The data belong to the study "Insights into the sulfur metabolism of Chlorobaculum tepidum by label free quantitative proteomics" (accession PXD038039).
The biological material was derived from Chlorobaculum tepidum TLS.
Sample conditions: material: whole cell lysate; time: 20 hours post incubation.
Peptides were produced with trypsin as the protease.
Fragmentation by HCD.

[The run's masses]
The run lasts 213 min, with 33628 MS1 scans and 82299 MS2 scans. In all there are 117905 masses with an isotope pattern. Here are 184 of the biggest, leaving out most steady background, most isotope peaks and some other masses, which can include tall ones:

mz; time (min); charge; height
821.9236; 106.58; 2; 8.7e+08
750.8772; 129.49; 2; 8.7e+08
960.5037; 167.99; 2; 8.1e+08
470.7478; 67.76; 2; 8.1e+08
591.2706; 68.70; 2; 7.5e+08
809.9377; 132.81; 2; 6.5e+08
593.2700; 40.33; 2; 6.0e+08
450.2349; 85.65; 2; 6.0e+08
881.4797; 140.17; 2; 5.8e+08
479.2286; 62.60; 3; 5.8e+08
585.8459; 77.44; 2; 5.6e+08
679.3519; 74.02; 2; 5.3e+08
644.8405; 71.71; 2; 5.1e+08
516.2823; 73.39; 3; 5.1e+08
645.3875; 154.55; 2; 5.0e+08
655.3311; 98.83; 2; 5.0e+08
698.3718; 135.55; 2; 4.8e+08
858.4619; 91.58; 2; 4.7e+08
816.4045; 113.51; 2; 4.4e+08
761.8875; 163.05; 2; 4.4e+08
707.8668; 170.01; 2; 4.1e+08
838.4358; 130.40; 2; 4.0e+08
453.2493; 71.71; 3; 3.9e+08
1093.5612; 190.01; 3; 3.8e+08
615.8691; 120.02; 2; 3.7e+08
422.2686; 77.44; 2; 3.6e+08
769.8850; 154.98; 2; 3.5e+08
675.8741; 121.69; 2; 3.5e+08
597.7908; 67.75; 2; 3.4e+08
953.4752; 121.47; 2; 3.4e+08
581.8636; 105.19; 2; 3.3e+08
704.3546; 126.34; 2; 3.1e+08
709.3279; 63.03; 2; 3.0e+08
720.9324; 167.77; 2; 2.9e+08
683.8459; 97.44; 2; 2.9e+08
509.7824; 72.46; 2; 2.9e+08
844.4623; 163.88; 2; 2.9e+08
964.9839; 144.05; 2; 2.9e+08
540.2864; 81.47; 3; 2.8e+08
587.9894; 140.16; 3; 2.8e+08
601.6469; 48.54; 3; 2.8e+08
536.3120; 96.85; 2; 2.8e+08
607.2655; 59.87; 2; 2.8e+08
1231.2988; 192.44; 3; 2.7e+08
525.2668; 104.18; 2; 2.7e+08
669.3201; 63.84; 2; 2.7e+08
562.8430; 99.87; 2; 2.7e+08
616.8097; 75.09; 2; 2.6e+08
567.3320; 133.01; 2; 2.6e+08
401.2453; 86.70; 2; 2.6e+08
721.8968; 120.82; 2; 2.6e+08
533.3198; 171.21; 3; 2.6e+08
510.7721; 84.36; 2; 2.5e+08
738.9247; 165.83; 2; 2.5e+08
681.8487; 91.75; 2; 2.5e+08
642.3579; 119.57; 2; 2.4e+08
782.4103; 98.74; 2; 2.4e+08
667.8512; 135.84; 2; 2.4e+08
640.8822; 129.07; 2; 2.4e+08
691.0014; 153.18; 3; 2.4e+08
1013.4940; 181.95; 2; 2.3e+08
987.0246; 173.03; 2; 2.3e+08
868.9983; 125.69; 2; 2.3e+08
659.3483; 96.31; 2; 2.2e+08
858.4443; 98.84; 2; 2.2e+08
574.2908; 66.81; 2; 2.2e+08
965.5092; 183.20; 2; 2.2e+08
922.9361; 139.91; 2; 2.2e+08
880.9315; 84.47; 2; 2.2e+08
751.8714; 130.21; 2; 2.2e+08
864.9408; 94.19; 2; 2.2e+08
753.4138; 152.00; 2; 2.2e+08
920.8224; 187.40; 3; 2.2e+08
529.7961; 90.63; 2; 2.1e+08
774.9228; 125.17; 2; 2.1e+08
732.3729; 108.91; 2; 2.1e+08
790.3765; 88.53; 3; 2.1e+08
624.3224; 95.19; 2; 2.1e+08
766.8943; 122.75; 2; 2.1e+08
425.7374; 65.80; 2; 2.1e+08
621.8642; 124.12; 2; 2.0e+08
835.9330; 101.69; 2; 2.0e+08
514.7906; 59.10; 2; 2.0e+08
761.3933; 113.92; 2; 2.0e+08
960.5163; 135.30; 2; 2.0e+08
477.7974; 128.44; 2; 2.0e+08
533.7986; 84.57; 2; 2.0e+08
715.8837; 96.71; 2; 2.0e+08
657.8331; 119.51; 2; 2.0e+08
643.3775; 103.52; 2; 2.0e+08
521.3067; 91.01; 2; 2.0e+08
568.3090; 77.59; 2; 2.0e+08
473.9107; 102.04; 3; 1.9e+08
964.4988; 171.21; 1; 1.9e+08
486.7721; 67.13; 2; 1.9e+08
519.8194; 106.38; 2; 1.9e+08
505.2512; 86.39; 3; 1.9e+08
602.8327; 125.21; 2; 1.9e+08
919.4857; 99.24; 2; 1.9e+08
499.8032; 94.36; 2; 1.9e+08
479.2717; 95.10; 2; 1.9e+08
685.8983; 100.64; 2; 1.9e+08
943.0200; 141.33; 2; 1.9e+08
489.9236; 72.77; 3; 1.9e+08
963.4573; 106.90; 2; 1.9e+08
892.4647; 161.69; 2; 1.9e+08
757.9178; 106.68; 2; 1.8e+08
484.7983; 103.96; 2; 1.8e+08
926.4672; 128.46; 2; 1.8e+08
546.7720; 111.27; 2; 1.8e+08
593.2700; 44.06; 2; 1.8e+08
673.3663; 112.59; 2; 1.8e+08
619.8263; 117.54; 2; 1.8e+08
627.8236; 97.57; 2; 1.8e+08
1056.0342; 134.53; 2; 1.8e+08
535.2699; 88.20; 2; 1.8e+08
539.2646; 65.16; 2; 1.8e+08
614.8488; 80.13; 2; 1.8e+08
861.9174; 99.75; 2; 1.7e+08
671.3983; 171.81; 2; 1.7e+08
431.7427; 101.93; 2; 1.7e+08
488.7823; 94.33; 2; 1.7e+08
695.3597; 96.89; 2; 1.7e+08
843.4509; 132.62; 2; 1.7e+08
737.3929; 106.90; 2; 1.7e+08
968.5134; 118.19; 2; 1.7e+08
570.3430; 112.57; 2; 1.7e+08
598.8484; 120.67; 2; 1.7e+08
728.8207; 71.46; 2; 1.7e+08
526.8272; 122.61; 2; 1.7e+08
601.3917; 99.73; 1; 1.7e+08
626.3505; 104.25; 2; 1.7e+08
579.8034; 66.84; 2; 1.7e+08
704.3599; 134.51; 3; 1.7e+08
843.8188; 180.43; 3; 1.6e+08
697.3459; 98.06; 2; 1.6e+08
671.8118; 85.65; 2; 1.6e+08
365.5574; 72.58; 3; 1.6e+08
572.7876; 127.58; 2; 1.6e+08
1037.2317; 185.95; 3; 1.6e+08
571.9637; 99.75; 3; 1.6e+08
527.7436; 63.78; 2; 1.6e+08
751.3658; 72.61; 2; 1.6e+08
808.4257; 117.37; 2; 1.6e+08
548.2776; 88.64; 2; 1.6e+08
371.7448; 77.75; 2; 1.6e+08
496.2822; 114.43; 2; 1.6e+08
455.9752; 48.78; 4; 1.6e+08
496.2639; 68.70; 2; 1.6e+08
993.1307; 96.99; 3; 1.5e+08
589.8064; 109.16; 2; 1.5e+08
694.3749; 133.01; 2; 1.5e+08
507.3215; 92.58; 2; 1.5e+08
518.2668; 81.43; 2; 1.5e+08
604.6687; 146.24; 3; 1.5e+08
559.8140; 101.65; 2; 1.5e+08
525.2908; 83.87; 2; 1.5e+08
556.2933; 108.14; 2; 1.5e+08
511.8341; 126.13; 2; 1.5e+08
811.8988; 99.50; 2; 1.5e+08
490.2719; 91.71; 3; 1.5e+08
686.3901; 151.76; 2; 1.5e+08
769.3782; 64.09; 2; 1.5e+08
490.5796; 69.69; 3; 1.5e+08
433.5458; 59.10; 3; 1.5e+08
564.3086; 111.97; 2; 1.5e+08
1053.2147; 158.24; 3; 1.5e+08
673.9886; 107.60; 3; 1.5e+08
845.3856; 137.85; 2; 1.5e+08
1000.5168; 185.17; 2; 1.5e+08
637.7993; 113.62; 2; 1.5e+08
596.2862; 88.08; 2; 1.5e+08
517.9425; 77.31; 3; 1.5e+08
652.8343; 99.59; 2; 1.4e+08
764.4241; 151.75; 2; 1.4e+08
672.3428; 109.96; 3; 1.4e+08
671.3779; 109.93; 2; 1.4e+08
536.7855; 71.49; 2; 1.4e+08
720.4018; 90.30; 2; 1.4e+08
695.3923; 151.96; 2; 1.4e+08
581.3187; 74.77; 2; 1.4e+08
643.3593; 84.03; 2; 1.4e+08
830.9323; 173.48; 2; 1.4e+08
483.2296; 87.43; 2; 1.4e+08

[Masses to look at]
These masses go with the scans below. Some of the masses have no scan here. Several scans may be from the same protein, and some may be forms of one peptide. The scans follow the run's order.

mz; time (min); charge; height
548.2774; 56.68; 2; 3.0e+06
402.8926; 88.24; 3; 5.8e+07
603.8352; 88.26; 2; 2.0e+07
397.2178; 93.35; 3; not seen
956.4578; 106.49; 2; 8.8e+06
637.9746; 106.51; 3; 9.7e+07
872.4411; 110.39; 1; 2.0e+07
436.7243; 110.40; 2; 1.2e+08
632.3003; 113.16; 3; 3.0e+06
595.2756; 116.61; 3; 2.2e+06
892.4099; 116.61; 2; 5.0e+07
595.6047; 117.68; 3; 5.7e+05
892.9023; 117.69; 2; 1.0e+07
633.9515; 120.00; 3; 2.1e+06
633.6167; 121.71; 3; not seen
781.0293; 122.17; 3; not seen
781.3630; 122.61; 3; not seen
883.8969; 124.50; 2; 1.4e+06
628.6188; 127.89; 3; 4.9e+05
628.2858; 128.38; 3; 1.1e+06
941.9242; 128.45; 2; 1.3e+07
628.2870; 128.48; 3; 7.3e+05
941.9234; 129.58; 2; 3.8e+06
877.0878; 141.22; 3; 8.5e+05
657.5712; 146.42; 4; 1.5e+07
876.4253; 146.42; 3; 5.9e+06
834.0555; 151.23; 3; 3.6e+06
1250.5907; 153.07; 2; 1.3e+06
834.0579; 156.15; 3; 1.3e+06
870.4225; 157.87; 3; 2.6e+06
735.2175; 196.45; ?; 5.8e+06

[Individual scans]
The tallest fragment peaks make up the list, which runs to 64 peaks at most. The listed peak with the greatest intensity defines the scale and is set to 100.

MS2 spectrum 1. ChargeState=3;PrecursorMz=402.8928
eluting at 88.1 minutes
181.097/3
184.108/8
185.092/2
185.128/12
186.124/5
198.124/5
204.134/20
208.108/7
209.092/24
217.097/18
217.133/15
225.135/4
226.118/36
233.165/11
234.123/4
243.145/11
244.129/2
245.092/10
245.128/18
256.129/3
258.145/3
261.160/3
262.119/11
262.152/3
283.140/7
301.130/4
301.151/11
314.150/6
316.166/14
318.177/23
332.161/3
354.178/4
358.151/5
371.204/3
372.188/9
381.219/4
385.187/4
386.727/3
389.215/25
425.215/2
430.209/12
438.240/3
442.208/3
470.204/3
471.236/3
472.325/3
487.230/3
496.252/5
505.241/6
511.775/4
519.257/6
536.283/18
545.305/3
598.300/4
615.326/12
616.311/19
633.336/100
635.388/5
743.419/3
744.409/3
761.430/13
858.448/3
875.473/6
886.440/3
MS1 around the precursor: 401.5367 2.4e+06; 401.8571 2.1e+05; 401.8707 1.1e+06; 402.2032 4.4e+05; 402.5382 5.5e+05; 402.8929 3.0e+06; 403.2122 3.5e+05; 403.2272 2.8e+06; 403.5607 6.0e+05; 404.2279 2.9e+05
Best match: ALFNKPFANGK (99%)
Fragment assignments: 185.128 -> b(2); 186.124 -> y(2)-H2O; 204.134 -> y(2); 217.133 -> internal-PF-CO; 233.165 -> internal-LF-CO; 234.123 -> internal-FN-CO; 243.145 -> internal-NK; 245.128 -> internal-PF; 261.160 -> internal-LF; 262.119 -> internal-FN; 301.151 -> y(3)-NH3; 316.166 -> internal-PFA; 318.177 -> y(3); 371.204 -> y(4)-H2O; 372.188 -> y(4)-NH3; 381.219 -> y(7)++; 389.215 -> y(4); 430.209 -> internal-PFAN; 438.240 -> y(8)++; 487.230 -> internal-PFANG; 511.775 -> y(9)++; 519.257 -> y(5)-NH3; 536.283 -> y(5); 616.311 -> y(6)-NH3; 633.336 -> y(6); 744.409 -> y(7)-NH3; 761.430 -> y(7); 858.448 -> y(8)-NH3; 875.473 -> y(8)

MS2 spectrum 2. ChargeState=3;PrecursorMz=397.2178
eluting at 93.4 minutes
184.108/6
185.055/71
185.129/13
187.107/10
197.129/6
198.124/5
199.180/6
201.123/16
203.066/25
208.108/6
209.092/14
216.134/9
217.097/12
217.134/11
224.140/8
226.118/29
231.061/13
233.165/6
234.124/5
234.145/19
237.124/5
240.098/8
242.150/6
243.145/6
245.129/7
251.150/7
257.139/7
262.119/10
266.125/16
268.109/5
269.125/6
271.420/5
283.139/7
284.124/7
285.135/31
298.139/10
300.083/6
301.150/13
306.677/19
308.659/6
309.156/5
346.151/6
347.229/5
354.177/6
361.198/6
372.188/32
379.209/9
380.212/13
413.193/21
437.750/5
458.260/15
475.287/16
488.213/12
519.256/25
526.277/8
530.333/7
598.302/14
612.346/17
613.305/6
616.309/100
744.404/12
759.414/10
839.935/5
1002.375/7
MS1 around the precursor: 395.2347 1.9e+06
Relative to scan 1, this peptide measures about 17.03 Da lighter. The peaks in common include scan 1's b(2). Moved by the same mass: that scan's y(3) to 301.150, y(4) to 372.188, y(5) to 519.256, y(6) to 616.309, y(7) to 744.404.
Best match: ALFNKPFAN[Ammonia-loss]GK (70%); something else (30%)
Fragment assignments: 185.129 -> b(2); 187.107 -> y(2)-NH3; 283.139 -> y(3)-H2O; 284.124 -> y(3)-NH3; 301.150 -> y(3); 308.659 -> y(6)++; 354.177 -> y(4)-H2O; 372.188 -> y(4); 519.256 -> y(5); 616.309 -> y(6); 744.404 -> y(7)

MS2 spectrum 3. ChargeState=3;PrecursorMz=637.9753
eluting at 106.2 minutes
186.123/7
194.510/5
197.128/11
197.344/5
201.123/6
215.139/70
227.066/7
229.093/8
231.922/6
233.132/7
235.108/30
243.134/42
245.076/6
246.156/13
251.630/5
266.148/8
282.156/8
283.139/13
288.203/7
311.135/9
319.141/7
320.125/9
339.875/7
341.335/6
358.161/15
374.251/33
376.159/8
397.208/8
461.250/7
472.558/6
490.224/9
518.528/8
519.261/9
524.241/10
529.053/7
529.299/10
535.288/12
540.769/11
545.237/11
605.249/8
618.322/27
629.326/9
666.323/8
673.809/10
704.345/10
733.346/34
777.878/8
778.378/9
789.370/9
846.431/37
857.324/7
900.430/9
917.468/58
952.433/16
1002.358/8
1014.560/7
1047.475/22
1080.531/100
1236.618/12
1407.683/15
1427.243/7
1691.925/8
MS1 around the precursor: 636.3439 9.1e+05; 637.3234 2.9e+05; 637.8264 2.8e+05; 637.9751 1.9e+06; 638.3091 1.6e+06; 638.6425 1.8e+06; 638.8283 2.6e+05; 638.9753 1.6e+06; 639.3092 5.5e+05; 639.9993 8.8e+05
Best match: LEDFGNGVYALDEDARK (99%)
Fragment assignments: 215.139 -> a(2); 227.066 -> internal-ED-H2O; 229.093 -> internal-GNG; 235.108 -> internal-YA; 243.134 -> b(2); 245.076 -> internal-ED; 319.141 -> internal-FGN; 320.125 -> internal-DFG; 358.161 -> b(3); 374.251 -> y(3); 376.159 -> internal-FGNG; 540.769 -> y(9)++; 618.322 -> y(5); 704.345 -> y(13)++; 733.346 -> y(6); 777.878 -> y(14)++; 778.378 -> y(14)++ isotope; 846.431 -> y(7); 917.468 -> y(8); 1080.531 -> y(9); 1236.618 -> y(11); 1407.683 -> y(13)

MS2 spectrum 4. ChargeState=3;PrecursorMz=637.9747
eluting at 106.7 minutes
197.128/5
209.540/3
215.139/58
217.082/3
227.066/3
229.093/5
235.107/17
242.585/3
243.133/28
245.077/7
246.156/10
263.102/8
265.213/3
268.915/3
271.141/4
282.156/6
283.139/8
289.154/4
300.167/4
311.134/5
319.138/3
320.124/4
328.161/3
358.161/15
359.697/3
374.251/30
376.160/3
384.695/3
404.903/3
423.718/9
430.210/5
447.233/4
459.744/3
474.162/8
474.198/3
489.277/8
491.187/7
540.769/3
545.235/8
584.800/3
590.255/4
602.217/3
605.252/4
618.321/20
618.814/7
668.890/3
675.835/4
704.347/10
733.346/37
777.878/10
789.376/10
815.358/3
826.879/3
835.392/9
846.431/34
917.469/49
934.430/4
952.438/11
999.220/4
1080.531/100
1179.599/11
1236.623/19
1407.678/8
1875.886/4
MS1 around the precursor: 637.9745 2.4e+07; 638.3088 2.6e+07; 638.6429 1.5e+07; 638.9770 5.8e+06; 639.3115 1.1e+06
The same precursor as scan 3. Recurring here: scan 3's y(7), y(8), y(9), y(9)++, y(11), y(13), y(13)++ and y(14)++.
Best match: LEDFGNGVYALDEDARK (99%)
Fragment assignments: 215.139 -> a(2); 217.082 -> internal-ED-CO; 227.066 -> internal-ED-H2O; 229.093 -> internal-GNG; 235.107 -> internal-YA; 243.133 -> b(2); 245.077 -> internal-ED; 263.102 -> internal-DF; 271.141 -> internal-NGV; 319.138 -> internal-FGN; 320.124 -> internal-DFG; 328.161 -> internal-GNGV; 358.161 -> b(3); 374.251 -> y(3); 376.160 -> internal-FGNG; 423.718 -> y(7)++; 489.277 -> y(4); 540.769 -> y(9)++; 618.321 -> y(5); 618.814 -> y(11)++; 675.835 -> y(12)++; 704.347 -> y(13)++; 733.346 -> y(6); 777.878 -> y(14)++; 815.358 -> b(8)-NH3; 826.879 -> y(15)-NH3++; 835.392 -> y(15)++; 846.431 -> y(7); 917.469 -> y(8); 1080.531 -> y(9); 1179.599 -> y(10); 1236.623 -> y(11); 1407.678 -> y(13)

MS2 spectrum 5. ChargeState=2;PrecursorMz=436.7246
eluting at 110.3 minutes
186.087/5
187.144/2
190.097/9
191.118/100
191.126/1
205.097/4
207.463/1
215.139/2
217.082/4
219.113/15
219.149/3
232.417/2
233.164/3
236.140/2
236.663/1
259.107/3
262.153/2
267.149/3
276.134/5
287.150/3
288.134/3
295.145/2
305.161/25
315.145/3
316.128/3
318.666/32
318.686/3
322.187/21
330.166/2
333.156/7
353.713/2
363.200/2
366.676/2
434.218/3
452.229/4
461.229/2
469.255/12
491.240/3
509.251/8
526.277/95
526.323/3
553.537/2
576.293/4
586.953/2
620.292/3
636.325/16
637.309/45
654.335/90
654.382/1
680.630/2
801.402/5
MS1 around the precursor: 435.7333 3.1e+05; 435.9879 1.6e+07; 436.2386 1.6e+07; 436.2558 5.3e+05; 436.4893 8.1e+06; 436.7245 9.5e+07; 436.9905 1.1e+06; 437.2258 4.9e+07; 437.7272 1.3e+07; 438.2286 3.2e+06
Best match: AFQGFFR (99%)
Fragment assignments: 186.087 -> internal-QG; 191.118 -> a(2); 205.097 -> internal-GF; 219.113 -> b(2); 267.149 -> internal-FF-CO; 276.134 -> internal-FQ; 295.145 -> internal-FF; 305.161 -> y(2)-NH3; 322.187 -> y(2); 333.156 -> internal-FQG; 452.229 -> y(3)-NH3; 469.255 -> y(3); 509.251 -> y(4)-NH3; 526.277 -> y(4); 637.309 -> y(5)-NH3; 654.335 -> y(5); 801.402 -> y(6)

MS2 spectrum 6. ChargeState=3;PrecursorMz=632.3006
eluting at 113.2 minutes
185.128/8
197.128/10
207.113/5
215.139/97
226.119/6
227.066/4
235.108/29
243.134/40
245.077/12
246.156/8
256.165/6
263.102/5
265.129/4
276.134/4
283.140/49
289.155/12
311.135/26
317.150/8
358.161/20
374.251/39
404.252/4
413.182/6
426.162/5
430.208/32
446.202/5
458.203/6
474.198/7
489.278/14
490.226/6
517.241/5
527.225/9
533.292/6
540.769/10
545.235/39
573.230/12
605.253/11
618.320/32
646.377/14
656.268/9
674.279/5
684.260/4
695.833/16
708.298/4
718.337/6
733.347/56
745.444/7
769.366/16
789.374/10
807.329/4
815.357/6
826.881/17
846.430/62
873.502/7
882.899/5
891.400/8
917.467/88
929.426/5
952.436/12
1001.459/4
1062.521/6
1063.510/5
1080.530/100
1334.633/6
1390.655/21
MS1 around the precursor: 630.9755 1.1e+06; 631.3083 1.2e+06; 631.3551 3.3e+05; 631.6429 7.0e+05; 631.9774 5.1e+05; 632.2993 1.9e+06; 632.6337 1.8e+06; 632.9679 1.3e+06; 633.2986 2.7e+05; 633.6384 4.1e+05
Against scan 4, the neutral mass is about 17.02 Da lighter. Shared peaks include that scan's y(3), y(4), y(5), y(6), y(7), y(8), y(9) and y(9)++. Moved by the same mass, divided by the ion's charge: that scan's y(13) to 1390.655, y(13)++ to 695.833, y(14)++ to 769.366, y(15)++ to 826.881.
Best match: LEDFGN[Ammonia-loss]GVYALDEDARK (70%); something else (30%)
Fragment assignments: 185.128 -> internal-AL; 207.113 -> internal-YA-CO; 215.139 -> a(2); 227.066 -> internal-ED-H2O; 235.108 -> internal-YA; 243.134 -> b(2); 245.077 -> internal-ED; 263.102 -> internal-DF; 311.135 -> internal-GN[Ammonia-loss]GV; 358.161 -> b(3); 374.251 -> y(3); 489.278 -> y(4); 540.769 -> y(9)++; 618.320 -> y(5); 695.833 -> y(13)++; 733.347 -> y(6); 769.366 -> y(14)++; 815.357 -> b(8); 826.881 -> y(15)++; 846.430 -> y(7); 891.400 -> y(16)++; 917.467 -> y(8); 1062.521 -> y(9)-H2O; 1063.510 -> y(9)-NH3; 1080.530 -> y(9); 1390.655 -> y(13)

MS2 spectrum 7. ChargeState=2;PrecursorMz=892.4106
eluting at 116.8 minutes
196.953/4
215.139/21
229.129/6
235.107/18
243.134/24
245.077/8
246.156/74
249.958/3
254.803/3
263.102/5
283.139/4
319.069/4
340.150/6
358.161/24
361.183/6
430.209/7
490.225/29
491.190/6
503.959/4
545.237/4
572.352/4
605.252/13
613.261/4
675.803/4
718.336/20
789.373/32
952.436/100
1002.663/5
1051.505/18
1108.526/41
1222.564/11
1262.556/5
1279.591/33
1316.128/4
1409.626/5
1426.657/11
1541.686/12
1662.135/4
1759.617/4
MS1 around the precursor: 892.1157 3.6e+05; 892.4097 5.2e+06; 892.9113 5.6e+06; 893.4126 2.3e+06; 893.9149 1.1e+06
Relative to scan 4, this peptide measures about 128.10 Da lighter. The peaks in common include scan 4's b(2) and b(3). Moved by the same mass: scan 4's y(3) to 246.156 (y(2) here), y(4) to 361.183 (y(3) here), y(5) to 490.225 (y(4) here), y(6) to 605.252 (y(5) here), y(7) to 718.336 (y(6) here).
Best match: LEDFGNGVYALDEDAR (99%)
Fragment assignments: 215.139 -> a(2); 229.129 -> y(2)-NH3; 235.107 -> internal-YA; 243.134 -> b(2); 245.077 -> internal-ED; 246.156 -> y(2); 263.102 -> internal-DF; 340.150 -> b(3)-H2O; 358.161 -> b(3); 361.183 -> y(3); 490.225 -> y(4); 605.252 -> y(5); 718.336 -> y(6); 789.373 -> y(7); 952.436 -> y(8); 1051.505 -> y(9); 1108.526 -> y(10); 1222.564 -> y(11); 1262.556 -> y(12)-NH3; 1279.591 -> y(12); 1409.626 -> y(13)-NH3; 1426.657 -> y(13); 1541.686 -> y(14)

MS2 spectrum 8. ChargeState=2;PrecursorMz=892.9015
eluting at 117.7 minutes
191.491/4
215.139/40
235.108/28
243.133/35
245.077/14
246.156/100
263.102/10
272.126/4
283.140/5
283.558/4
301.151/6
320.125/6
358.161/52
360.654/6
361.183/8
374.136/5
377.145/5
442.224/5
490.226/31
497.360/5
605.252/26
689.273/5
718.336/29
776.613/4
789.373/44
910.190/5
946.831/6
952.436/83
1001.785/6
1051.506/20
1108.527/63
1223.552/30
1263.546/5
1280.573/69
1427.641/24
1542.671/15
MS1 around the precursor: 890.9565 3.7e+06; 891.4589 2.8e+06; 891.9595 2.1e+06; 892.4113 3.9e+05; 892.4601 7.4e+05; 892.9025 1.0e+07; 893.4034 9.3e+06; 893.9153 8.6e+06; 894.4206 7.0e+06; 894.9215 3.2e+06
Against scan 7, this peptide measures about 0.98 Da heavier. Recurring here: scan 7's y(3), y(4), y(5), y(6), y(7), y(8), y(9) and y(10). Moved by the same mass: that scan's y(11) to 1223.552, y(12) to 1280.573, y(13) to 1427.641, y(14) to 1542.671.
Best match: LEDFGN[Deamidated]GVYALDEDAR (99%)
Fragment assignments: 215.139 -> a(2); 235.108 -> internal-YA; 243.133 -> b(2); 245.077 -> internal-ED; 246.156 -> y(2); 263.102 -> internal-DF; 272.126 -> internal-N[Deamidated]GV; 320.125 -> internal-DFG; 358.161 -> b(3); 361.183 -> y(3); 377.145 -> internal-FGN[Deamidated]G; 490.226 -> y(4); 605.252 -> y(5); 718.336 -> y(6); 789.373 -> y(7); 952.436 -> y(8); 1051.506 -> y(9); 1108.527 -> y(10); 1223.552 -> y(11); 1263.546 -> y(12)-NH3; 1280.573 -> y(12); 1427.641 -> y(13); 1542.671 -> y(14)

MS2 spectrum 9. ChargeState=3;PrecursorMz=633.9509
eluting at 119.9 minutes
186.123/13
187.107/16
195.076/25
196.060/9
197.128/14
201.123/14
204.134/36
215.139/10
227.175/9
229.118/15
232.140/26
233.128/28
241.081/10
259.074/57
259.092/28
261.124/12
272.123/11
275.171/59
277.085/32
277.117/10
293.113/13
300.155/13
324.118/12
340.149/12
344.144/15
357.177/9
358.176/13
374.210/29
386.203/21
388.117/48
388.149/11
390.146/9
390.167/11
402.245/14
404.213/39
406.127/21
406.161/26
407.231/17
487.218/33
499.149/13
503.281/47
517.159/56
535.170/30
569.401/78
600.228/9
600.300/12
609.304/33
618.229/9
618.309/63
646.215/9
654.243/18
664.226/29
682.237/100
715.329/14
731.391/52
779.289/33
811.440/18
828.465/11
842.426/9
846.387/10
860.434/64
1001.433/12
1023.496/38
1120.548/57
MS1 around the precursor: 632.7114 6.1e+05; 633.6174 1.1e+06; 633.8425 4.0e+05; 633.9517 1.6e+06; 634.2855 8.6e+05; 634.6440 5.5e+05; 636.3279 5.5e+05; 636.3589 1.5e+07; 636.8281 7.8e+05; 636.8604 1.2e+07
Best match: EM[Oxidation]EEFPPYELDVEAGK at M+1 (99%)
Fragment assignments: 186.123 -> y(2)-H2O; 187.107 -> y(2)-NH3; 201.123 -> internal-LD-CO; 204.134 -> y(2); 229.118 -> internal-LD; 233.128 -> internal-PY-CO; 241.081 -> internal-EE-H2O; 259.074 -> b(2)-H2O; 259.092 -> internal-EE; 261.124 -> internal-PY; 275.171 -> y(3); 277.085 -> b(2); 277.117 -> internal-EF; 293.113 -> internal-YE; 300.155 -> internal-VEA; 344.144 -> internal-DVE; 357.177 -> internal-VEAG; 358.176 -> internal-PPY; 386.203 -> y(4)-H2O; 388.117 -> b(3)-H2O; 388.149 -> internal-EEF-H2O; 390.167 -> internal-PYE; 404.213 -> y(4); 406.127 -> b(3); 406.161 -> internal-EEF; 487.218 -> internal-PPYE; 503.281 -> y(5); 517.159 -> b(4)-H2O; 535.170 -> b(4); 600.300 -> y(6)-H2O; 609.304 -> y(11)++; 618.309 -> y(6); 654.243 -> a(5); 664.226 -> b(5)-H2O; 682.237 -> b(5); 715.329 -> internal-PPYELD; 731.391 -> y(7); 779.289 -> b(6); 842.426 -> y(8)-H2O; 860.434 -> y(8); 1023.496 -> y(9); 1120.548 -> y(10)

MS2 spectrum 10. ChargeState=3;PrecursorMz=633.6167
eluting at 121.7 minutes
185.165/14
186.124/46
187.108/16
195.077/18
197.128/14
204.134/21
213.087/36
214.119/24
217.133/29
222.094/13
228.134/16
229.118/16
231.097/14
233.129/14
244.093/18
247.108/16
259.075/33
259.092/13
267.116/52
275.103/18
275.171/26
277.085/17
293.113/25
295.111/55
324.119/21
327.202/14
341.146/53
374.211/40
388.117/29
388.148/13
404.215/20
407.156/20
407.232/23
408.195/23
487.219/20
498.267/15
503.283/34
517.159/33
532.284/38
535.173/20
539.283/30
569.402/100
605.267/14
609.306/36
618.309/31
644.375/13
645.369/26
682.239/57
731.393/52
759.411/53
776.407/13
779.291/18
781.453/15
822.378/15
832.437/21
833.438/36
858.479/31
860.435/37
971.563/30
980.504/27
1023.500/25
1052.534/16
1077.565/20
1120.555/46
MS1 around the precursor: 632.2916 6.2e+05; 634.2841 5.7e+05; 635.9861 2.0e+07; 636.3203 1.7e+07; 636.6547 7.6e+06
Best match: EM[Oxidation]EEFPPYELDVEAGK (99%)
Fragment assignments: 186.124 -> y(2)-H2O; 187.108 -> y(2)-NH3; 204.134 -> y(2); 213.087 -> b(2)-CH4SO; 259.075 -> b(2)-H2O; 275.171 -> y(3); 277.085 -> b(2); 388.117 -> b(3)-H2O; 404.215 -> y(4); 487.219 -> internal-PPYE; 503.283 -> y(5); 517.159 -> b(4)-H2O; 535.173 -> b(4); 609.306 -> y(11)++; 618.309 -> y(6); 682.239 -> b(5); 731.393 -> y(7); 779.291 -> b(6); 860.435 -> y(8); 1023.500 -> y(9); 1120.555 -> y(10)

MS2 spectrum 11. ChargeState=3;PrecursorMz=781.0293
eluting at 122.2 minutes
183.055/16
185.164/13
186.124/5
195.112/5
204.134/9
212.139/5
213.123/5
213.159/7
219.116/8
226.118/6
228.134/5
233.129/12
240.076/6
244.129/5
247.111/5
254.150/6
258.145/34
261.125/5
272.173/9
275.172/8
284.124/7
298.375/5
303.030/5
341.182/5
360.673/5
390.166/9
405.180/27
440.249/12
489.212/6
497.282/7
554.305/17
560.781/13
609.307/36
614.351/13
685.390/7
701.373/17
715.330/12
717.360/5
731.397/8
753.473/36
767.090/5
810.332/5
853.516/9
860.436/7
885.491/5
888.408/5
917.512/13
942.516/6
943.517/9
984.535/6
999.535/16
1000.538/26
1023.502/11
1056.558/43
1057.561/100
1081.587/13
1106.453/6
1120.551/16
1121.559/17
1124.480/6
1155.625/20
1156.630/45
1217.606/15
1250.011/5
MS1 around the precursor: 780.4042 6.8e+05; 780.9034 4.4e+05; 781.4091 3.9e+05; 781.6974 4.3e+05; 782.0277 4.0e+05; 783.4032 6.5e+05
Against scan 10, this peptide measures about 442.24 Da heavier. Shared peaks include scan 10's y(2), y(3), y(7), y(8), y(9), y(10) and y(11)++. Shifted by that mass: that scan's b(5) to 1124.480 (b(8) here).
Best match: QWKEM[Oxidation]EEFPPYELDVEAGK (90%)
Fragment assignments: 186.124 -> y(2)-H2O; 204.134 -> y(2); 258.145 -> y(3)-NH3; 275.172 -> y(3); 390.166 -> internal-PYE; 560.781 -> y(10)++; 609.307 -> y(11)++; 715.330 -> internal-PPYELD; 731.397 -> y(7); 860.436 -> y(8); 1023.502 -> y(9); 1120.551 -> y(10); 1121.559 -> y(10) isotope; 1124.480 -> b(8); 1217.606 -> y(11)
Looks chimeric with: SGLM[Oxidation]VGGGAIFGPQPR, 2+, precursor 780.40. Ions: 272.173 -> y(2); 405.180 -> b(4); 497.282 -> y(4); 554.305 -> y(5); 701.373 -> y(6); 885.491 -> y(8); 942.516 -> y(9); 999.535 -> y(10); 1056.558 -> y(11); 1155.625 -> y(12)

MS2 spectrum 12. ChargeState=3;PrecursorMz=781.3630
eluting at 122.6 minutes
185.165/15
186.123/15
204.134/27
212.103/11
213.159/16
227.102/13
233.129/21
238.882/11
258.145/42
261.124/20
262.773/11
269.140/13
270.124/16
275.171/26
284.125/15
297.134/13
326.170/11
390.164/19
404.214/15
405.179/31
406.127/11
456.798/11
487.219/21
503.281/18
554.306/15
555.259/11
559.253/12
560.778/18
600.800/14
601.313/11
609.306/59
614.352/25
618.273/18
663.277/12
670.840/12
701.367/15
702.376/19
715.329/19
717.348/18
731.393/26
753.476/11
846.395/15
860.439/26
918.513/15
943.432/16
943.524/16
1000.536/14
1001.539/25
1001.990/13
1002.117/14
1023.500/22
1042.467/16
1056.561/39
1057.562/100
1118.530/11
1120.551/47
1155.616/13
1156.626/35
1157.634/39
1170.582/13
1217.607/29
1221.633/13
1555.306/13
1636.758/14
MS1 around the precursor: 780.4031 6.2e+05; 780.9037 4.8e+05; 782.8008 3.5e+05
Best match: QWKEM[Oxidation]EEFPPYELDVEAGK at M+1 (99%)
Fragment assignments: 186.123 -> y(2)-H2O; 204.134 -> y(2); 258.145 -> y(3)-NH3; 275.171 -> y(3); 297.134 -> b(2)-H2O; 390.164 -> internal-PYE; 404.214 -> y(4); 405.179 -> internal-KEM[Oxidation]; 406.127 -> internal-EM[Oxidation]E; 487.219 -> internal-PPYE; 503.281 -> y(5); 555.259 -> b(4)-NH3; 560.778 -> y(10)++; 609.306 -> y(11)++; 618.273 -> internal-PYELD; 715.329 -> internal-PPYELD; 717.348 -> internal-PYELDV; 731.393 -> y(7); 860.439 -> y(8); 1023.500 -> y(9); 1120.551 -> y(10); 1217.607 -> y(11)

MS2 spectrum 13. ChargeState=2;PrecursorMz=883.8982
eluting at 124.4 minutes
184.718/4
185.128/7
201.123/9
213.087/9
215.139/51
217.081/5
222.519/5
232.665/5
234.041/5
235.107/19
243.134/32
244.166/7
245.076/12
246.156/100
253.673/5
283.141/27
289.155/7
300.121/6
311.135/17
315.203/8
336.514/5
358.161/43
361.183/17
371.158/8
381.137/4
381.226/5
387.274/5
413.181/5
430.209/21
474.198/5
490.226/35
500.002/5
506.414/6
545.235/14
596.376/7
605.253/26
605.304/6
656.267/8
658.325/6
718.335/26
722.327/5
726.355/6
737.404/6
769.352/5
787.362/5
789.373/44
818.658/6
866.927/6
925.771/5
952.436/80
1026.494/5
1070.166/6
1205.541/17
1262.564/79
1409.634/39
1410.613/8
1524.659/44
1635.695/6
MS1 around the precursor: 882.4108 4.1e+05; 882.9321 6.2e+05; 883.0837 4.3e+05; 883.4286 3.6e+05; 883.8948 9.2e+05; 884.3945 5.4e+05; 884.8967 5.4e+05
Compared with scan 7, the neutral mass is about 17.02 Da lighter. Shared peaks include that scan's b(3), y(2), y(3), y(4), y(5), y(6), y(7) and y(8). Shifted by that mass: scan 7's y(11) to 1205.541, y(12) to 1262.564, y(13) to 1409.634, y(14) to 1524.659.
Best match: LEDFGN[Ammonia-loss]GVYALDEDAR (70%); something else (30%)
Fragment assignments: 185.128 -> internal-AL; 215.139 -> a(2); 217.081 -> internal-ED-CO; 235.107 -> internal-YA; 243.134 -> b(2); 245.076 -> internal-ED; 246.156 -> y(2); 311.135 -> internal-GN[Ammonia-loss]GV; 358.161 -> b(3); 361.183 -> y(3); 490.226 -> y(4); 605.253 -> y(5); 718.335 -> y(6); 789.373 -> y(7); 952.436 -> y(8); 1205.541 -> y(11); 1262.564 -> y(12); 1409.634 -> y(13); 1524.659 -> y(14); 1635.695 -> y(15)-H2O

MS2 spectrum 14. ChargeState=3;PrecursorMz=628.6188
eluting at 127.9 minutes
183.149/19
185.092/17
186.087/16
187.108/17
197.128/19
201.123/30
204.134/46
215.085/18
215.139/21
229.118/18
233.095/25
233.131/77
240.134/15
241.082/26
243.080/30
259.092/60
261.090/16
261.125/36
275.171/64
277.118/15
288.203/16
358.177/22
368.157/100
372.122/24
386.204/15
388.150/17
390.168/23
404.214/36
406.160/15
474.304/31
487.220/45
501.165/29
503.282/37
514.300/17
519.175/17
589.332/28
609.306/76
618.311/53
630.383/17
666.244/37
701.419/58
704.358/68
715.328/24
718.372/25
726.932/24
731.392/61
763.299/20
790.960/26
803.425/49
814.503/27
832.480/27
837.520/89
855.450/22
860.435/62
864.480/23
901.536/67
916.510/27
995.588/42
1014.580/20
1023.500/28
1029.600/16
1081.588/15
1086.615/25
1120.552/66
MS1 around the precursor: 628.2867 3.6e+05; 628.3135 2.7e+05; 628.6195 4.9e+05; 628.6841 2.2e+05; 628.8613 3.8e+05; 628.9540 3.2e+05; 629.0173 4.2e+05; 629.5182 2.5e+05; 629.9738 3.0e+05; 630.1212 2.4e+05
Best match: EMEEFPPYELDVEAGK at M+1 (99%)
Fragment assignments: 187.108 -> y(2)-NH3; 204.134 -> y(2); 233.095 -> a(2); 243.080 -> b(2)-H2O; 261.090 -> b(2); 275.171 -> y(3); 358.177 -> internal-PPY; 372.122 -> b(3)-H2O; 386.204 -> y(4)-H2O; 388.150 -> internal-EEF-H2O; 390.168 -> internal-PYE; 404.214 -> y(4); 406.160 -> internal-EEF; 487.220 -> internal-PPYE; 501.165 -> b(4)-H2O; 503.282 -> y(5); 519.175 -> b(4); 609.306 -> y(11)++; 618.311 -> y(6); 666.244 -> b(5); 715.328 -> internal-PPYELD; 731.392 -> y(7); 763.299 -> b(6); 860.435 -> y(8); 1023.500 -> y(9); 1120.552 -> y(10)

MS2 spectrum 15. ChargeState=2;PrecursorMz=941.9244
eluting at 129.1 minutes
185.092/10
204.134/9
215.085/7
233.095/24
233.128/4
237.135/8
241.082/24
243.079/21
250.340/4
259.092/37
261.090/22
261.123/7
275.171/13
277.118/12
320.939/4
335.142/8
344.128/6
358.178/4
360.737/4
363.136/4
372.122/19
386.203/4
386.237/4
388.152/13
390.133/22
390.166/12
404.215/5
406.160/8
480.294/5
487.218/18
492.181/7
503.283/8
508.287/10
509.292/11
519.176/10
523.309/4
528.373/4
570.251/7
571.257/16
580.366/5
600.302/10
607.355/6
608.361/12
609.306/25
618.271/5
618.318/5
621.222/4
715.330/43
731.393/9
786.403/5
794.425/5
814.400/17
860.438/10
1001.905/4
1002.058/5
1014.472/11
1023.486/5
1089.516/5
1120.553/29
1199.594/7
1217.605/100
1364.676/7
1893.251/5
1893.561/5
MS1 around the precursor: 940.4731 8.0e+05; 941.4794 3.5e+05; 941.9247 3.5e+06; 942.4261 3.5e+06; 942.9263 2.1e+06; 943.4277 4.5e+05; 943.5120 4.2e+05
Compared with scan 10, this peptide measures about 15.99 Da lighter. Shared peaks include scan 10's y(2), y(3), y(4), y(5), y(7), y(8), y(10) and y(11)++. Moved by the same mass: that scan's b(2) to 261.090, b(4) to 519.176.
Best match: EMEEFPPYELDVEAGK (99%)
Fragment assignments: 204.134 -> y(2); 233.095 -> a(2); 233.128 -> internal-PY-CO; 241.082 -> internal-EE-H2O; 243.079 -> b(2)-H2O; 259.092 -> internal-EE; 261.090 -> b(2); 261.123 -> internal-PY; 275.171 -> y(3); 277.118 -> internal-EF; 358.178 -> internal-PPY; 372.122 -> b(3)-H2O; 386.203 -> y(4)-H2O; 388.152 -> internal-EEF-H2O; 390.133 -> b(3); 390.166 -> internal-PYE; 404.215 -> y(4); 406.160 -> internal-EEF; 487.218 -> internal-PPYE; 503.283 -> y(5); 519.176 -> b(4); 600.302 -> y(6)-H2O; 609.306 -> y(11)++; 715.330 -> internal-PPYELD; 731.393 -> y(7); 860.438 -> y(8); 1120.553 -> y(10); 1199.594 -> y(11)-H2O; 1217.605 -> y(11); 1364.676 -> y(12)

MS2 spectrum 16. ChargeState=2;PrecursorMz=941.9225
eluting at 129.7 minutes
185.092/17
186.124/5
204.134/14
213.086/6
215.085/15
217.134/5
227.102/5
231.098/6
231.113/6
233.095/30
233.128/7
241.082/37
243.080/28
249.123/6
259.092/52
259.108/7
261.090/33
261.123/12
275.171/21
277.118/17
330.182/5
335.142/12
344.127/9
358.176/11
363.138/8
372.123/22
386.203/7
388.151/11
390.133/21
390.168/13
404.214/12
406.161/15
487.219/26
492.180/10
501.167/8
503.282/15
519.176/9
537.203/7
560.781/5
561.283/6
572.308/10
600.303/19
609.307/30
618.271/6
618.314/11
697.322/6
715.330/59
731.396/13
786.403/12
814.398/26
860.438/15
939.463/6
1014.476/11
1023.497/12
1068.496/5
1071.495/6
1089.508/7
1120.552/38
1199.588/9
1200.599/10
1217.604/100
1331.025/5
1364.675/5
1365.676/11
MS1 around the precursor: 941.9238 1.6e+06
The same precursor as scan 15. Shared peaks include scan 15's y(4), y(5), y(7), y(8), y(10), y(11), y(11)++ and y(12).
Best match: EMEEFPPYELDVEAGK (99%)
Fragment assignments: 186.124 -> y(2)-H2O; 204.134 -> y(2); 231.098 -> internal-EE-CO; 233.095 -> a(2); 233.128 -> internal-PY-CO; 241.082 -> internal-EE-H2O; 243.080 -> b(2)-H2O; 249.123 -> internal-EF-CO; 259.092 -> internal-EE; 259.108 -> internal-EF-H2O; 261.090 -> b(2); 261.123 -> internal-PY; 275.171 -> y(3); 277.118 -> internal-EF; 358.176 -> internal-PPY; 372.123 -> b(3)-H2O; 386.203 -> y(4)-H2O; 388.151 -> internal-EEF-H2O; 390.133 -> b(3); 390.168 -> internal-PYE; 404.214 -> y(4); 406.161 -> internal-EEF; 487.219 -> internal-PPYE; 501.167 -> b(4)-H2O; 503.282 -> y(5); 519.176 -> b(4); 537.203 -> internal-MEEF; 560.781 -> y(10)++; 561.283 -> y(10)++ isotope; 600.303 -> y(6)-H2O; 609.307 -> y(11)++; 618.314 -> y(6); 715.330 -> internal-PPYELD; 731.396 -> y(7); 860.438 -> y(8); 1023.497 -> y(9); 1120.552 -> y(10); 1199.588 -> y(11)-H2O; 1200.599 -> y(11)-H2O isotope; 1217.604 -> y(11); 1364.675 -> y(12)

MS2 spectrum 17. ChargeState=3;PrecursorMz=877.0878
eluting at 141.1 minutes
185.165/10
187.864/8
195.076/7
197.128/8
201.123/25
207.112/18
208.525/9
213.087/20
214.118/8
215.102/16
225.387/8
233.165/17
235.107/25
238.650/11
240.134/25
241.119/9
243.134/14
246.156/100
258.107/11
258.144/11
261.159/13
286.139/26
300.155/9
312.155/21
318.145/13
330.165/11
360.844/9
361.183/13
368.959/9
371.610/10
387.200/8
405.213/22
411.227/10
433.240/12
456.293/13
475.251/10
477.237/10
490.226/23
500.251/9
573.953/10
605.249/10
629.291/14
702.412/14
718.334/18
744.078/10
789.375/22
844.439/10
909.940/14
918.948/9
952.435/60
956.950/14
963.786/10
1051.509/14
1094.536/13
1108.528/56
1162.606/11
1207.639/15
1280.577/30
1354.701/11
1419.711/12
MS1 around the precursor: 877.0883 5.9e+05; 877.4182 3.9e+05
Best match: KEFPDVKLEDFGN[Deamidated]GVYALDEDAR at M+1 (90%)
Fragment assignments: 207.112 -> internal-YA-CO; 213.087 -> internal-PD; 215.102 -> internal-DV; 235.107 -> internal-YA; 240.134 -> b(2)-H2O; 241.119 -> b(2)-NH3; 243.134 -> internal-LE; 246.156 -> y(2); 258.144 -> b(2); 300.155 -> internal-ALD; 312.155 -> internal-PDV; 361.183 -> y(3); 387.200 -> b(3)-H2O; 405.213 -> b(3); 490.226 -> y(4); 605.249 -> y(5); 718.334 -> y(6); 789.375 -> y(7); 952.435 -> y(8); 956.950 -> y(17)++; 1051.509 -> y(9); 1108.528 -> y(10); 1280.577 -> y(12)

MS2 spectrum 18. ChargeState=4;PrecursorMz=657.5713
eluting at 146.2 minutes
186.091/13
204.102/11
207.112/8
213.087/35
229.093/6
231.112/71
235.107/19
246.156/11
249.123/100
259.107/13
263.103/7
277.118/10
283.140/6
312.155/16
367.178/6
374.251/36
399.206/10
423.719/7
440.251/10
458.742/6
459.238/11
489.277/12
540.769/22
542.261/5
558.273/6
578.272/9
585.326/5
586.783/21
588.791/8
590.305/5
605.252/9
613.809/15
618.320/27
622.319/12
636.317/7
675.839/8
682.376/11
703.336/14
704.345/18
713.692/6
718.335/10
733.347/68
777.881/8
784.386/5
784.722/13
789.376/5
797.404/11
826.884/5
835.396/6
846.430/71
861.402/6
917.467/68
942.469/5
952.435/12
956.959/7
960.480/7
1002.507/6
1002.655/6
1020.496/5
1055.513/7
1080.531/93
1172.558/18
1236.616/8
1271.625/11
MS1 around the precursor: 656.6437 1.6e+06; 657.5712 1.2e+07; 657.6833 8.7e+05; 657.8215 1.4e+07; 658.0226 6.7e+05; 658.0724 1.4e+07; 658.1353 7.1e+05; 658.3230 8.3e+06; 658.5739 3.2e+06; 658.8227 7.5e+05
Against scan 3, the neutral mass is about 715.35 Da heavier. Shared peaks include scan 3's y(6), y(7), y(8), y(9), y(9)++, y(11), y(13)++ and y(14)++.
Best match: EFPDVKLEDFGNGVYALDEDARK (99%)
Fragment assignments: 207.112 -> internal-YA-CO; 213.087 -> internal-PD; 229.093 -> internal-GNG; 235.107 -> internal-YA; 249.123 -> a(2); 259.107 -> b(2)-H2O; 263.103 -> internal-DF; 277.118 -> b(2); 312.155 -> internal-PDV; 367.178 -> y(6)++; 374.251 -> y(3); 423.719 -> y(7)++; 440.251 -> internal-PDVK; 459.238 -> y(8)++; 489.277 -> y(4); 540.769 -> y(9)++; 590.305 -> y(10)++; 618.320 -> y(5); 675.839 -> y(12)++; 682.376 -> internal-PDVKLE; 704.345 -> y(13)++; 713.692 -> y(19)+++; 733.347 -> y(6); 777.881 -> y(14)++; 784.386 -> y(21)+++; 784.722 -> y(21)+++ isotope; 826.884 -> y(15)-NH3++; 835.396 -> y(15)++; 846.430 -> y(7); 917.467 -> y(8); 1020.496 -> y(18)++; 1055.513 -> b(9)-H2O; 1080.531 -> y(9); 1236.616 -> y(11)

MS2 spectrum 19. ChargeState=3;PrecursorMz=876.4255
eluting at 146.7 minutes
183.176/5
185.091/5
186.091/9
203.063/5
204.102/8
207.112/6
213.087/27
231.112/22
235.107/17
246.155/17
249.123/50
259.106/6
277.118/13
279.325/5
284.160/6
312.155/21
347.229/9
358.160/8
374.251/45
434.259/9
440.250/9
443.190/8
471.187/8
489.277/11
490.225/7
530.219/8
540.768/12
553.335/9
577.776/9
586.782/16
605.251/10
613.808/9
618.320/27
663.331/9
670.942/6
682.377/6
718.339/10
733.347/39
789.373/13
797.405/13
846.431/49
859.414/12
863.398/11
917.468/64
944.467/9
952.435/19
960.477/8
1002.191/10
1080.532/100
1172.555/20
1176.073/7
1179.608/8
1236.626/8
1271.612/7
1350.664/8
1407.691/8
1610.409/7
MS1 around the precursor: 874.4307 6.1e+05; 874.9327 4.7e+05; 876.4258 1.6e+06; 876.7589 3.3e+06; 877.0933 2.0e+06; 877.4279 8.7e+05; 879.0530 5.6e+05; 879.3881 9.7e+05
Same neutral mass as scan 18, at another charge. Shared peaks include that scan's y(4), y(5), y(6), y(7), y(8), y(9), y(9)++ and y(11).
Best match: EFPDVKLEDFGNGVYALDEDARK (99%)
Fragment assignments: 185.091 -> internal-PD-CO; 207.112 -> internal-YA-CO; 213.087 -> internal-PD; 235.107 -> internal-YA; 249.123 -> a(2); 259.106 -> b(2)-H2O; 277.118 -> b(2); 312.155 -> internal-PDV; 358.160 -> internal-LED; 374.251 -> y(3); 440.250 -> internal-PDVK; 471.187 -> b(4)-H2O; 489.277 -> y(4); 540.768 -> y(9)++; 553.335 -> internal-PDVKL; 618.320 -> y(5); 682.377 -> internal-PDVKLE; 733.347 -> y(6); 846.431 -> y(7); 917.468 -> y(8); 1080.532 -> y(9); 1176.073 -> y(21)++; 1179.608 -> y(10); 1236.626 -> y(11); 1350.664 -> y(12); 1407.691 -> y(13)

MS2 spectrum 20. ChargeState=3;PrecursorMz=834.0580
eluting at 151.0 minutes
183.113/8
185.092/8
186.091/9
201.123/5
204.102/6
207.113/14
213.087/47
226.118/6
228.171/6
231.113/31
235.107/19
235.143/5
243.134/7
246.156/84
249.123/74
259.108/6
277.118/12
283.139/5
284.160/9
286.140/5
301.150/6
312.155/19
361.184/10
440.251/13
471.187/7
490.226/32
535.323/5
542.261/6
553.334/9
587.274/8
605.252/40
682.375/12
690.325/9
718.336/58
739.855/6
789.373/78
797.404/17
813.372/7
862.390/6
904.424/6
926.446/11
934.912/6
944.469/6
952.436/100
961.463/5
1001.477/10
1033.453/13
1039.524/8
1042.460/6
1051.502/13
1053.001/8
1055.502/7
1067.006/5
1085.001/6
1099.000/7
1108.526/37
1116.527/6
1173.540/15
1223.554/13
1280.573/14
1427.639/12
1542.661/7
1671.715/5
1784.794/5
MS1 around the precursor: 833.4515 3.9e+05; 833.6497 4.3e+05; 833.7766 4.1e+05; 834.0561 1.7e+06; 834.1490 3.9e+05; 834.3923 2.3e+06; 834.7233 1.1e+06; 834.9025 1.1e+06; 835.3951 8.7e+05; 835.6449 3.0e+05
Relative to scan 8, this peptide measures about 715.36 Da heavier. Recurring here: that scan's y(7), y(8), y(9), y(10), y(11), y(12), y(13) and y(14).
Best match: EFPDVKLEDFGN[Deamidated]GVYALDEDAR (99%)
Fragment assignments: 185.092 -> internal-PD-CO; 207.113 -> internal-YA-CO; 213.087 -> internal-PD; 228.171 -> internal-VK; 235.107 -> internal-YA; 243.134 -> internal-LE; 246.156 -> y(2); 249.123 -> a(2); 259.108 -> b(2)-H2O; 277.118 -> b(2); 312.155 -> internal-PDV; 361.184 -> y(3); 440.251 -> internal-PDVK; 471.187 -> b(4)-H2O; 490.226 -> y(4); 553.334 -> internal-PDVKL; 605.252 -> y(5); 682.375 -> internal-PDVKLE; 718.336 -> y(6); 789.373 -> y(7); 952.436 -> y(8); 1051.502 -> y(9); 1055.502 -> b(9)-H2O; 1108.526 -> y(10); 1223.554 -> y(11); 1280.573 -> y(12); 1427.639 -> y(13); 1542.661 -> y(14); 1671.715 -> y(15); 1784.794 -> y(16)

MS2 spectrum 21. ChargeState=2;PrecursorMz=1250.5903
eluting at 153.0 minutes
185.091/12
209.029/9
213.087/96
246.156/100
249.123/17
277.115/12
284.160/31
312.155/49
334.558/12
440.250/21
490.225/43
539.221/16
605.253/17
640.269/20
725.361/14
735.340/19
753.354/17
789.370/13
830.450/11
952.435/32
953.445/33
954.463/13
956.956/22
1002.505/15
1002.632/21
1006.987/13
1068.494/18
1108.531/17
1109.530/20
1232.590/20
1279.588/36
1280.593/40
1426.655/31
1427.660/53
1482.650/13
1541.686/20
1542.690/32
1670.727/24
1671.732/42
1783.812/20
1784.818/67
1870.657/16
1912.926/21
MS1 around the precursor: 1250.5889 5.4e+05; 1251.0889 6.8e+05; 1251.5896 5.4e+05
Best match: EFPDVKLEDFGNGVYALDEDAR at M+1 (99%)
Fragment assignments: 246.156 -> y(2); 249.123 -> a(2); 277.115 -> b(2); 312.155 -> internal-PDV; 440.250 -> internal-PDVK; 490.225 -> y(4); 605.253 -> y(5); 789.370 -> y(7); 952.435 -> y(8); 953.445 -> y(8) isotope; 1108.531 -> y(10); 1109.530 -> y(10) isotope; 1279.588 -> y(12); 1280.593 -> y(12) isotope; 1426.655 -> y(13); 1427.660 -> y(13) isotope; 1541.686 -> y(14); 1542.690 -> y(14) isotope; 1670.727 -> y(15); 1671.732 -> y(15) isotope; 1783.812 -> y(16); 1784.818 -> y(16) isotope

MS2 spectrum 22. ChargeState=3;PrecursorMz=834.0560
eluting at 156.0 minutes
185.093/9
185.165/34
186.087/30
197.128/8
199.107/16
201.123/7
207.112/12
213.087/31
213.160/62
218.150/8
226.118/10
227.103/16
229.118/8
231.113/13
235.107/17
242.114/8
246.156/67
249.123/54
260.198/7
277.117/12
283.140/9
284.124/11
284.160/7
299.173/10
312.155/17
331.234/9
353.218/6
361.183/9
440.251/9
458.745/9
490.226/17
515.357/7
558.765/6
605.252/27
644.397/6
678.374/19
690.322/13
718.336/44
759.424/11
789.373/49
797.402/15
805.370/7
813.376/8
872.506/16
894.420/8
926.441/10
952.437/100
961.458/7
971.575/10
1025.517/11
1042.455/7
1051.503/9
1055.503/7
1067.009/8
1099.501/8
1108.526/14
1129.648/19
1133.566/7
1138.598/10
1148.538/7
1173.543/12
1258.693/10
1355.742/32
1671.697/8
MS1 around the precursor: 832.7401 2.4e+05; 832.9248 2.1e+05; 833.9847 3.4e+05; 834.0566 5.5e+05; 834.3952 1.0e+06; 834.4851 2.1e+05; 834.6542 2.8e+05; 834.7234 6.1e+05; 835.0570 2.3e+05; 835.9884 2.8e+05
The same precursor as scan 20, but 5 min later. Recurring here: that scan's y(3), y(4), y(5), y(6), y(7), y(8), y(9) and y(10).
Best match: EFPDVKLEDFGN[Deamidated]GVYALDEDAR (95%)
Fragment assignments: 246.156 -> y(2); 249.123 -> a(2); 277.117 -> b(2); 312.155 -> internal-PDV; 361.183 -> y(3); 440.251 -> internal-PDVK; 490.226 -> y(4); 605.252 -> y(5); 718.336 -> y(6); 789.373 -> y(7); 952.437 -> y(8); 1051.503 -> y(9); 1055.503 -> b(9)-H2O; 1108.526 -> y(10)

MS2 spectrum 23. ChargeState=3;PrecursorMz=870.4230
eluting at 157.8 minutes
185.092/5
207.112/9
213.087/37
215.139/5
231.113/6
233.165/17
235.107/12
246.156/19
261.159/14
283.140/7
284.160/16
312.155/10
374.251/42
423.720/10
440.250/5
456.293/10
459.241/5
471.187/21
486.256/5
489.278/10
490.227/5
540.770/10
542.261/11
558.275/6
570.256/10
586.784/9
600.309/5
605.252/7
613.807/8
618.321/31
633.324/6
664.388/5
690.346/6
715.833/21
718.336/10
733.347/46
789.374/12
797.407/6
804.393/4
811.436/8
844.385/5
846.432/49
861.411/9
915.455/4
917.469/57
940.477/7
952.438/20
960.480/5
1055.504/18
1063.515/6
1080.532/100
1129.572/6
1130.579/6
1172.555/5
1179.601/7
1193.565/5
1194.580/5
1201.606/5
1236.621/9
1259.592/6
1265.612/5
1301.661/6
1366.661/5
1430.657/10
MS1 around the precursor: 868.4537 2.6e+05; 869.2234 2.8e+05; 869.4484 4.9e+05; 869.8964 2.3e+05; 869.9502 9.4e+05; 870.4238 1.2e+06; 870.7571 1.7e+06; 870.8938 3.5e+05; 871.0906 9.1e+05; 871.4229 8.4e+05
Relative to scan 19, the neutral mass is about 18.01 Da lighter. Recurring here: that scan's y(5), y(6), y(7), y(8), y(9), y(9)++, y(10) and y(11).
Best match: [Glu->pyro-Glu]-EFPDVKLEDFGNGVYALDEDARK (70%); something else (30%)
Fragment assignments: 185.092 -> internal-PD-CO; 207.112 -> internal-YA-CO; 213.087 -> internal-PD; 231.113 -> a(2); 235.107 -> internal-YA; 312.155 -> internal-PDV; 374.251 -> y(3); 423.720 -> y(7)++; 440.250 -> internal-PDVK; 459.241 -> y(8)++; 471.187 -> b(4); 486.256 -> internal-KLED; 489.278 -> y(4); 540.770 -> y(9)++; 542.261 -> a(5); 570.256 -> b(5); 600.309 -> y(5)-H2O; 618.321 -> y(5); 715.833 -> b(13)++; 733.347 -> y(6); 811.436 -> b(7); 846.432 -> y(7); 917.469 -> y(8); 940.477 -> b(8); 1055.504 -> b(9); 1063.515 -> y(9)-NH3; 1080.532 -> y(9); 1179.601 -> y(10); 1236.621 -> y(11); 1259.592 -> b(11); 1430.657 -> b(13)

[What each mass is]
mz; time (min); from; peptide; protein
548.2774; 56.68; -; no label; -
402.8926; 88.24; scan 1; ALFNKPFANGK; soxA
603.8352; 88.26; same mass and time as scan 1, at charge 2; ALFNKPFANGK; soxA
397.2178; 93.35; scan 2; ALFNKPFAN[Ammonia-loss]GK (uncertain); soxA, if the peptide is right
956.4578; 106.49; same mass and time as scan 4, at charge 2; LEDFGNGVYALDEDARK; soxA
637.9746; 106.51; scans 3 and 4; LEDFGNGVYALDEDARK; soxA
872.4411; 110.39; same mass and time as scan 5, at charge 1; AFQGFFR; soxA
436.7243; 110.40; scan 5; AFQGFFR; soxA
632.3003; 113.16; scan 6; LEDFGN[Ammonia-loss]GVYALDEDARK (uncertain); soxA, if the peptide is right
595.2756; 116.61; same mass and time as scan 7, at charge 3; LEDFGNGVYALDEDAR; soxA
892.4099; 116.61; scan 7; LEDFGNGVYALDEDAR; soxA
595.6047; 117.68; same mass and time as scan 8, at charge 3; LEDFGN[Deamidated]GVYALDEDAR; soxA
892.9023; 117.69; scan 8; LEDFGN[Deamidated]GVYALDEDAR; soxA
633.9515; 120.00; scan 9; EM[Oxidation]EEFPPYELDVEAGK at M+1; soxA
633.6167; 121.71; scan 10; EM[Oxidation]EEFPPYELDVEAGK; soxA
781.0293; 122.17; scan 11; QWKEM[Oxidation]EEFPPYELDVEAGK; soxA
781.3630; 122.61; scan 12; QWKEM[Oxidation]EEFPPYELDVEAGK at M+1; soxA
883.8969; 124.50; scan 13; LEDFGN[Ammonia-loss]GVYALDEDAR (uncertain); soxA, if the peptide is right
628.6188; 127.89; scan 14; EMEEFPPYELDVEAGK at M+1; soxA
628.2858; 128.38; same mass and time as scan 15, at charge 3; EMEEFPPYELDVEAGK; soxA
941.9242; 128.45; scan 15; EMEEFPPYELDVEAGK; soxA
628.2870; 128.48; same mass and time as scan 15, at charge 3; EMEEFPPYELDVEAGK; soxA
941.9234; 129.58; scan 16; EMEEFPPYELDVEAGK; soxA
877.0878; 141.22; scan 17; KEFPDVKLEDFGN[Deamidated]GVYALDEDAR at M+1; soxA
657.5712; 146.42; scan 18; EFPDVKLEDFGNGVYALDEDARK; soxA
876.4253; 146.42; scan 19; EFPDVKLEDFGNGVYALDEDARK; soxA
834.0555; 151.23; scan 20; EFPDVKLEDFGN[Deamidated]GVYALDEDAR; soxA
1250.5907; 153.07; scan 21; EFPDVKLEDFGNGVYALDEDAR at M+1; soxA
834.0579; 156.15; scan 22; EFPDVKLEDFGN[Deamidated]GVYALDEDAR; soxA
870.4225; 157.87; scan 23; [Glu->pyro-Glu]-EFPDVKLEDFGNGVYALDEDARK (uncertain); soxA, if the peptide is right
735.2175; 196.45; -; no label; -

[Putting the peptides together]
- Scans 1, 3, 4, 5, 7, 8, 9, 10, 11, 12, 14, 15, 16, 17, 18, 19, 20, 21 and 22: 9 peptides of L-cysteine S-thiosulfotransferase subunit SoxA (soxA, Q8KDM7). These scans cover residues 41-101 of its 286 residues. Scans 2, 6, 13 and 23 may belong here too.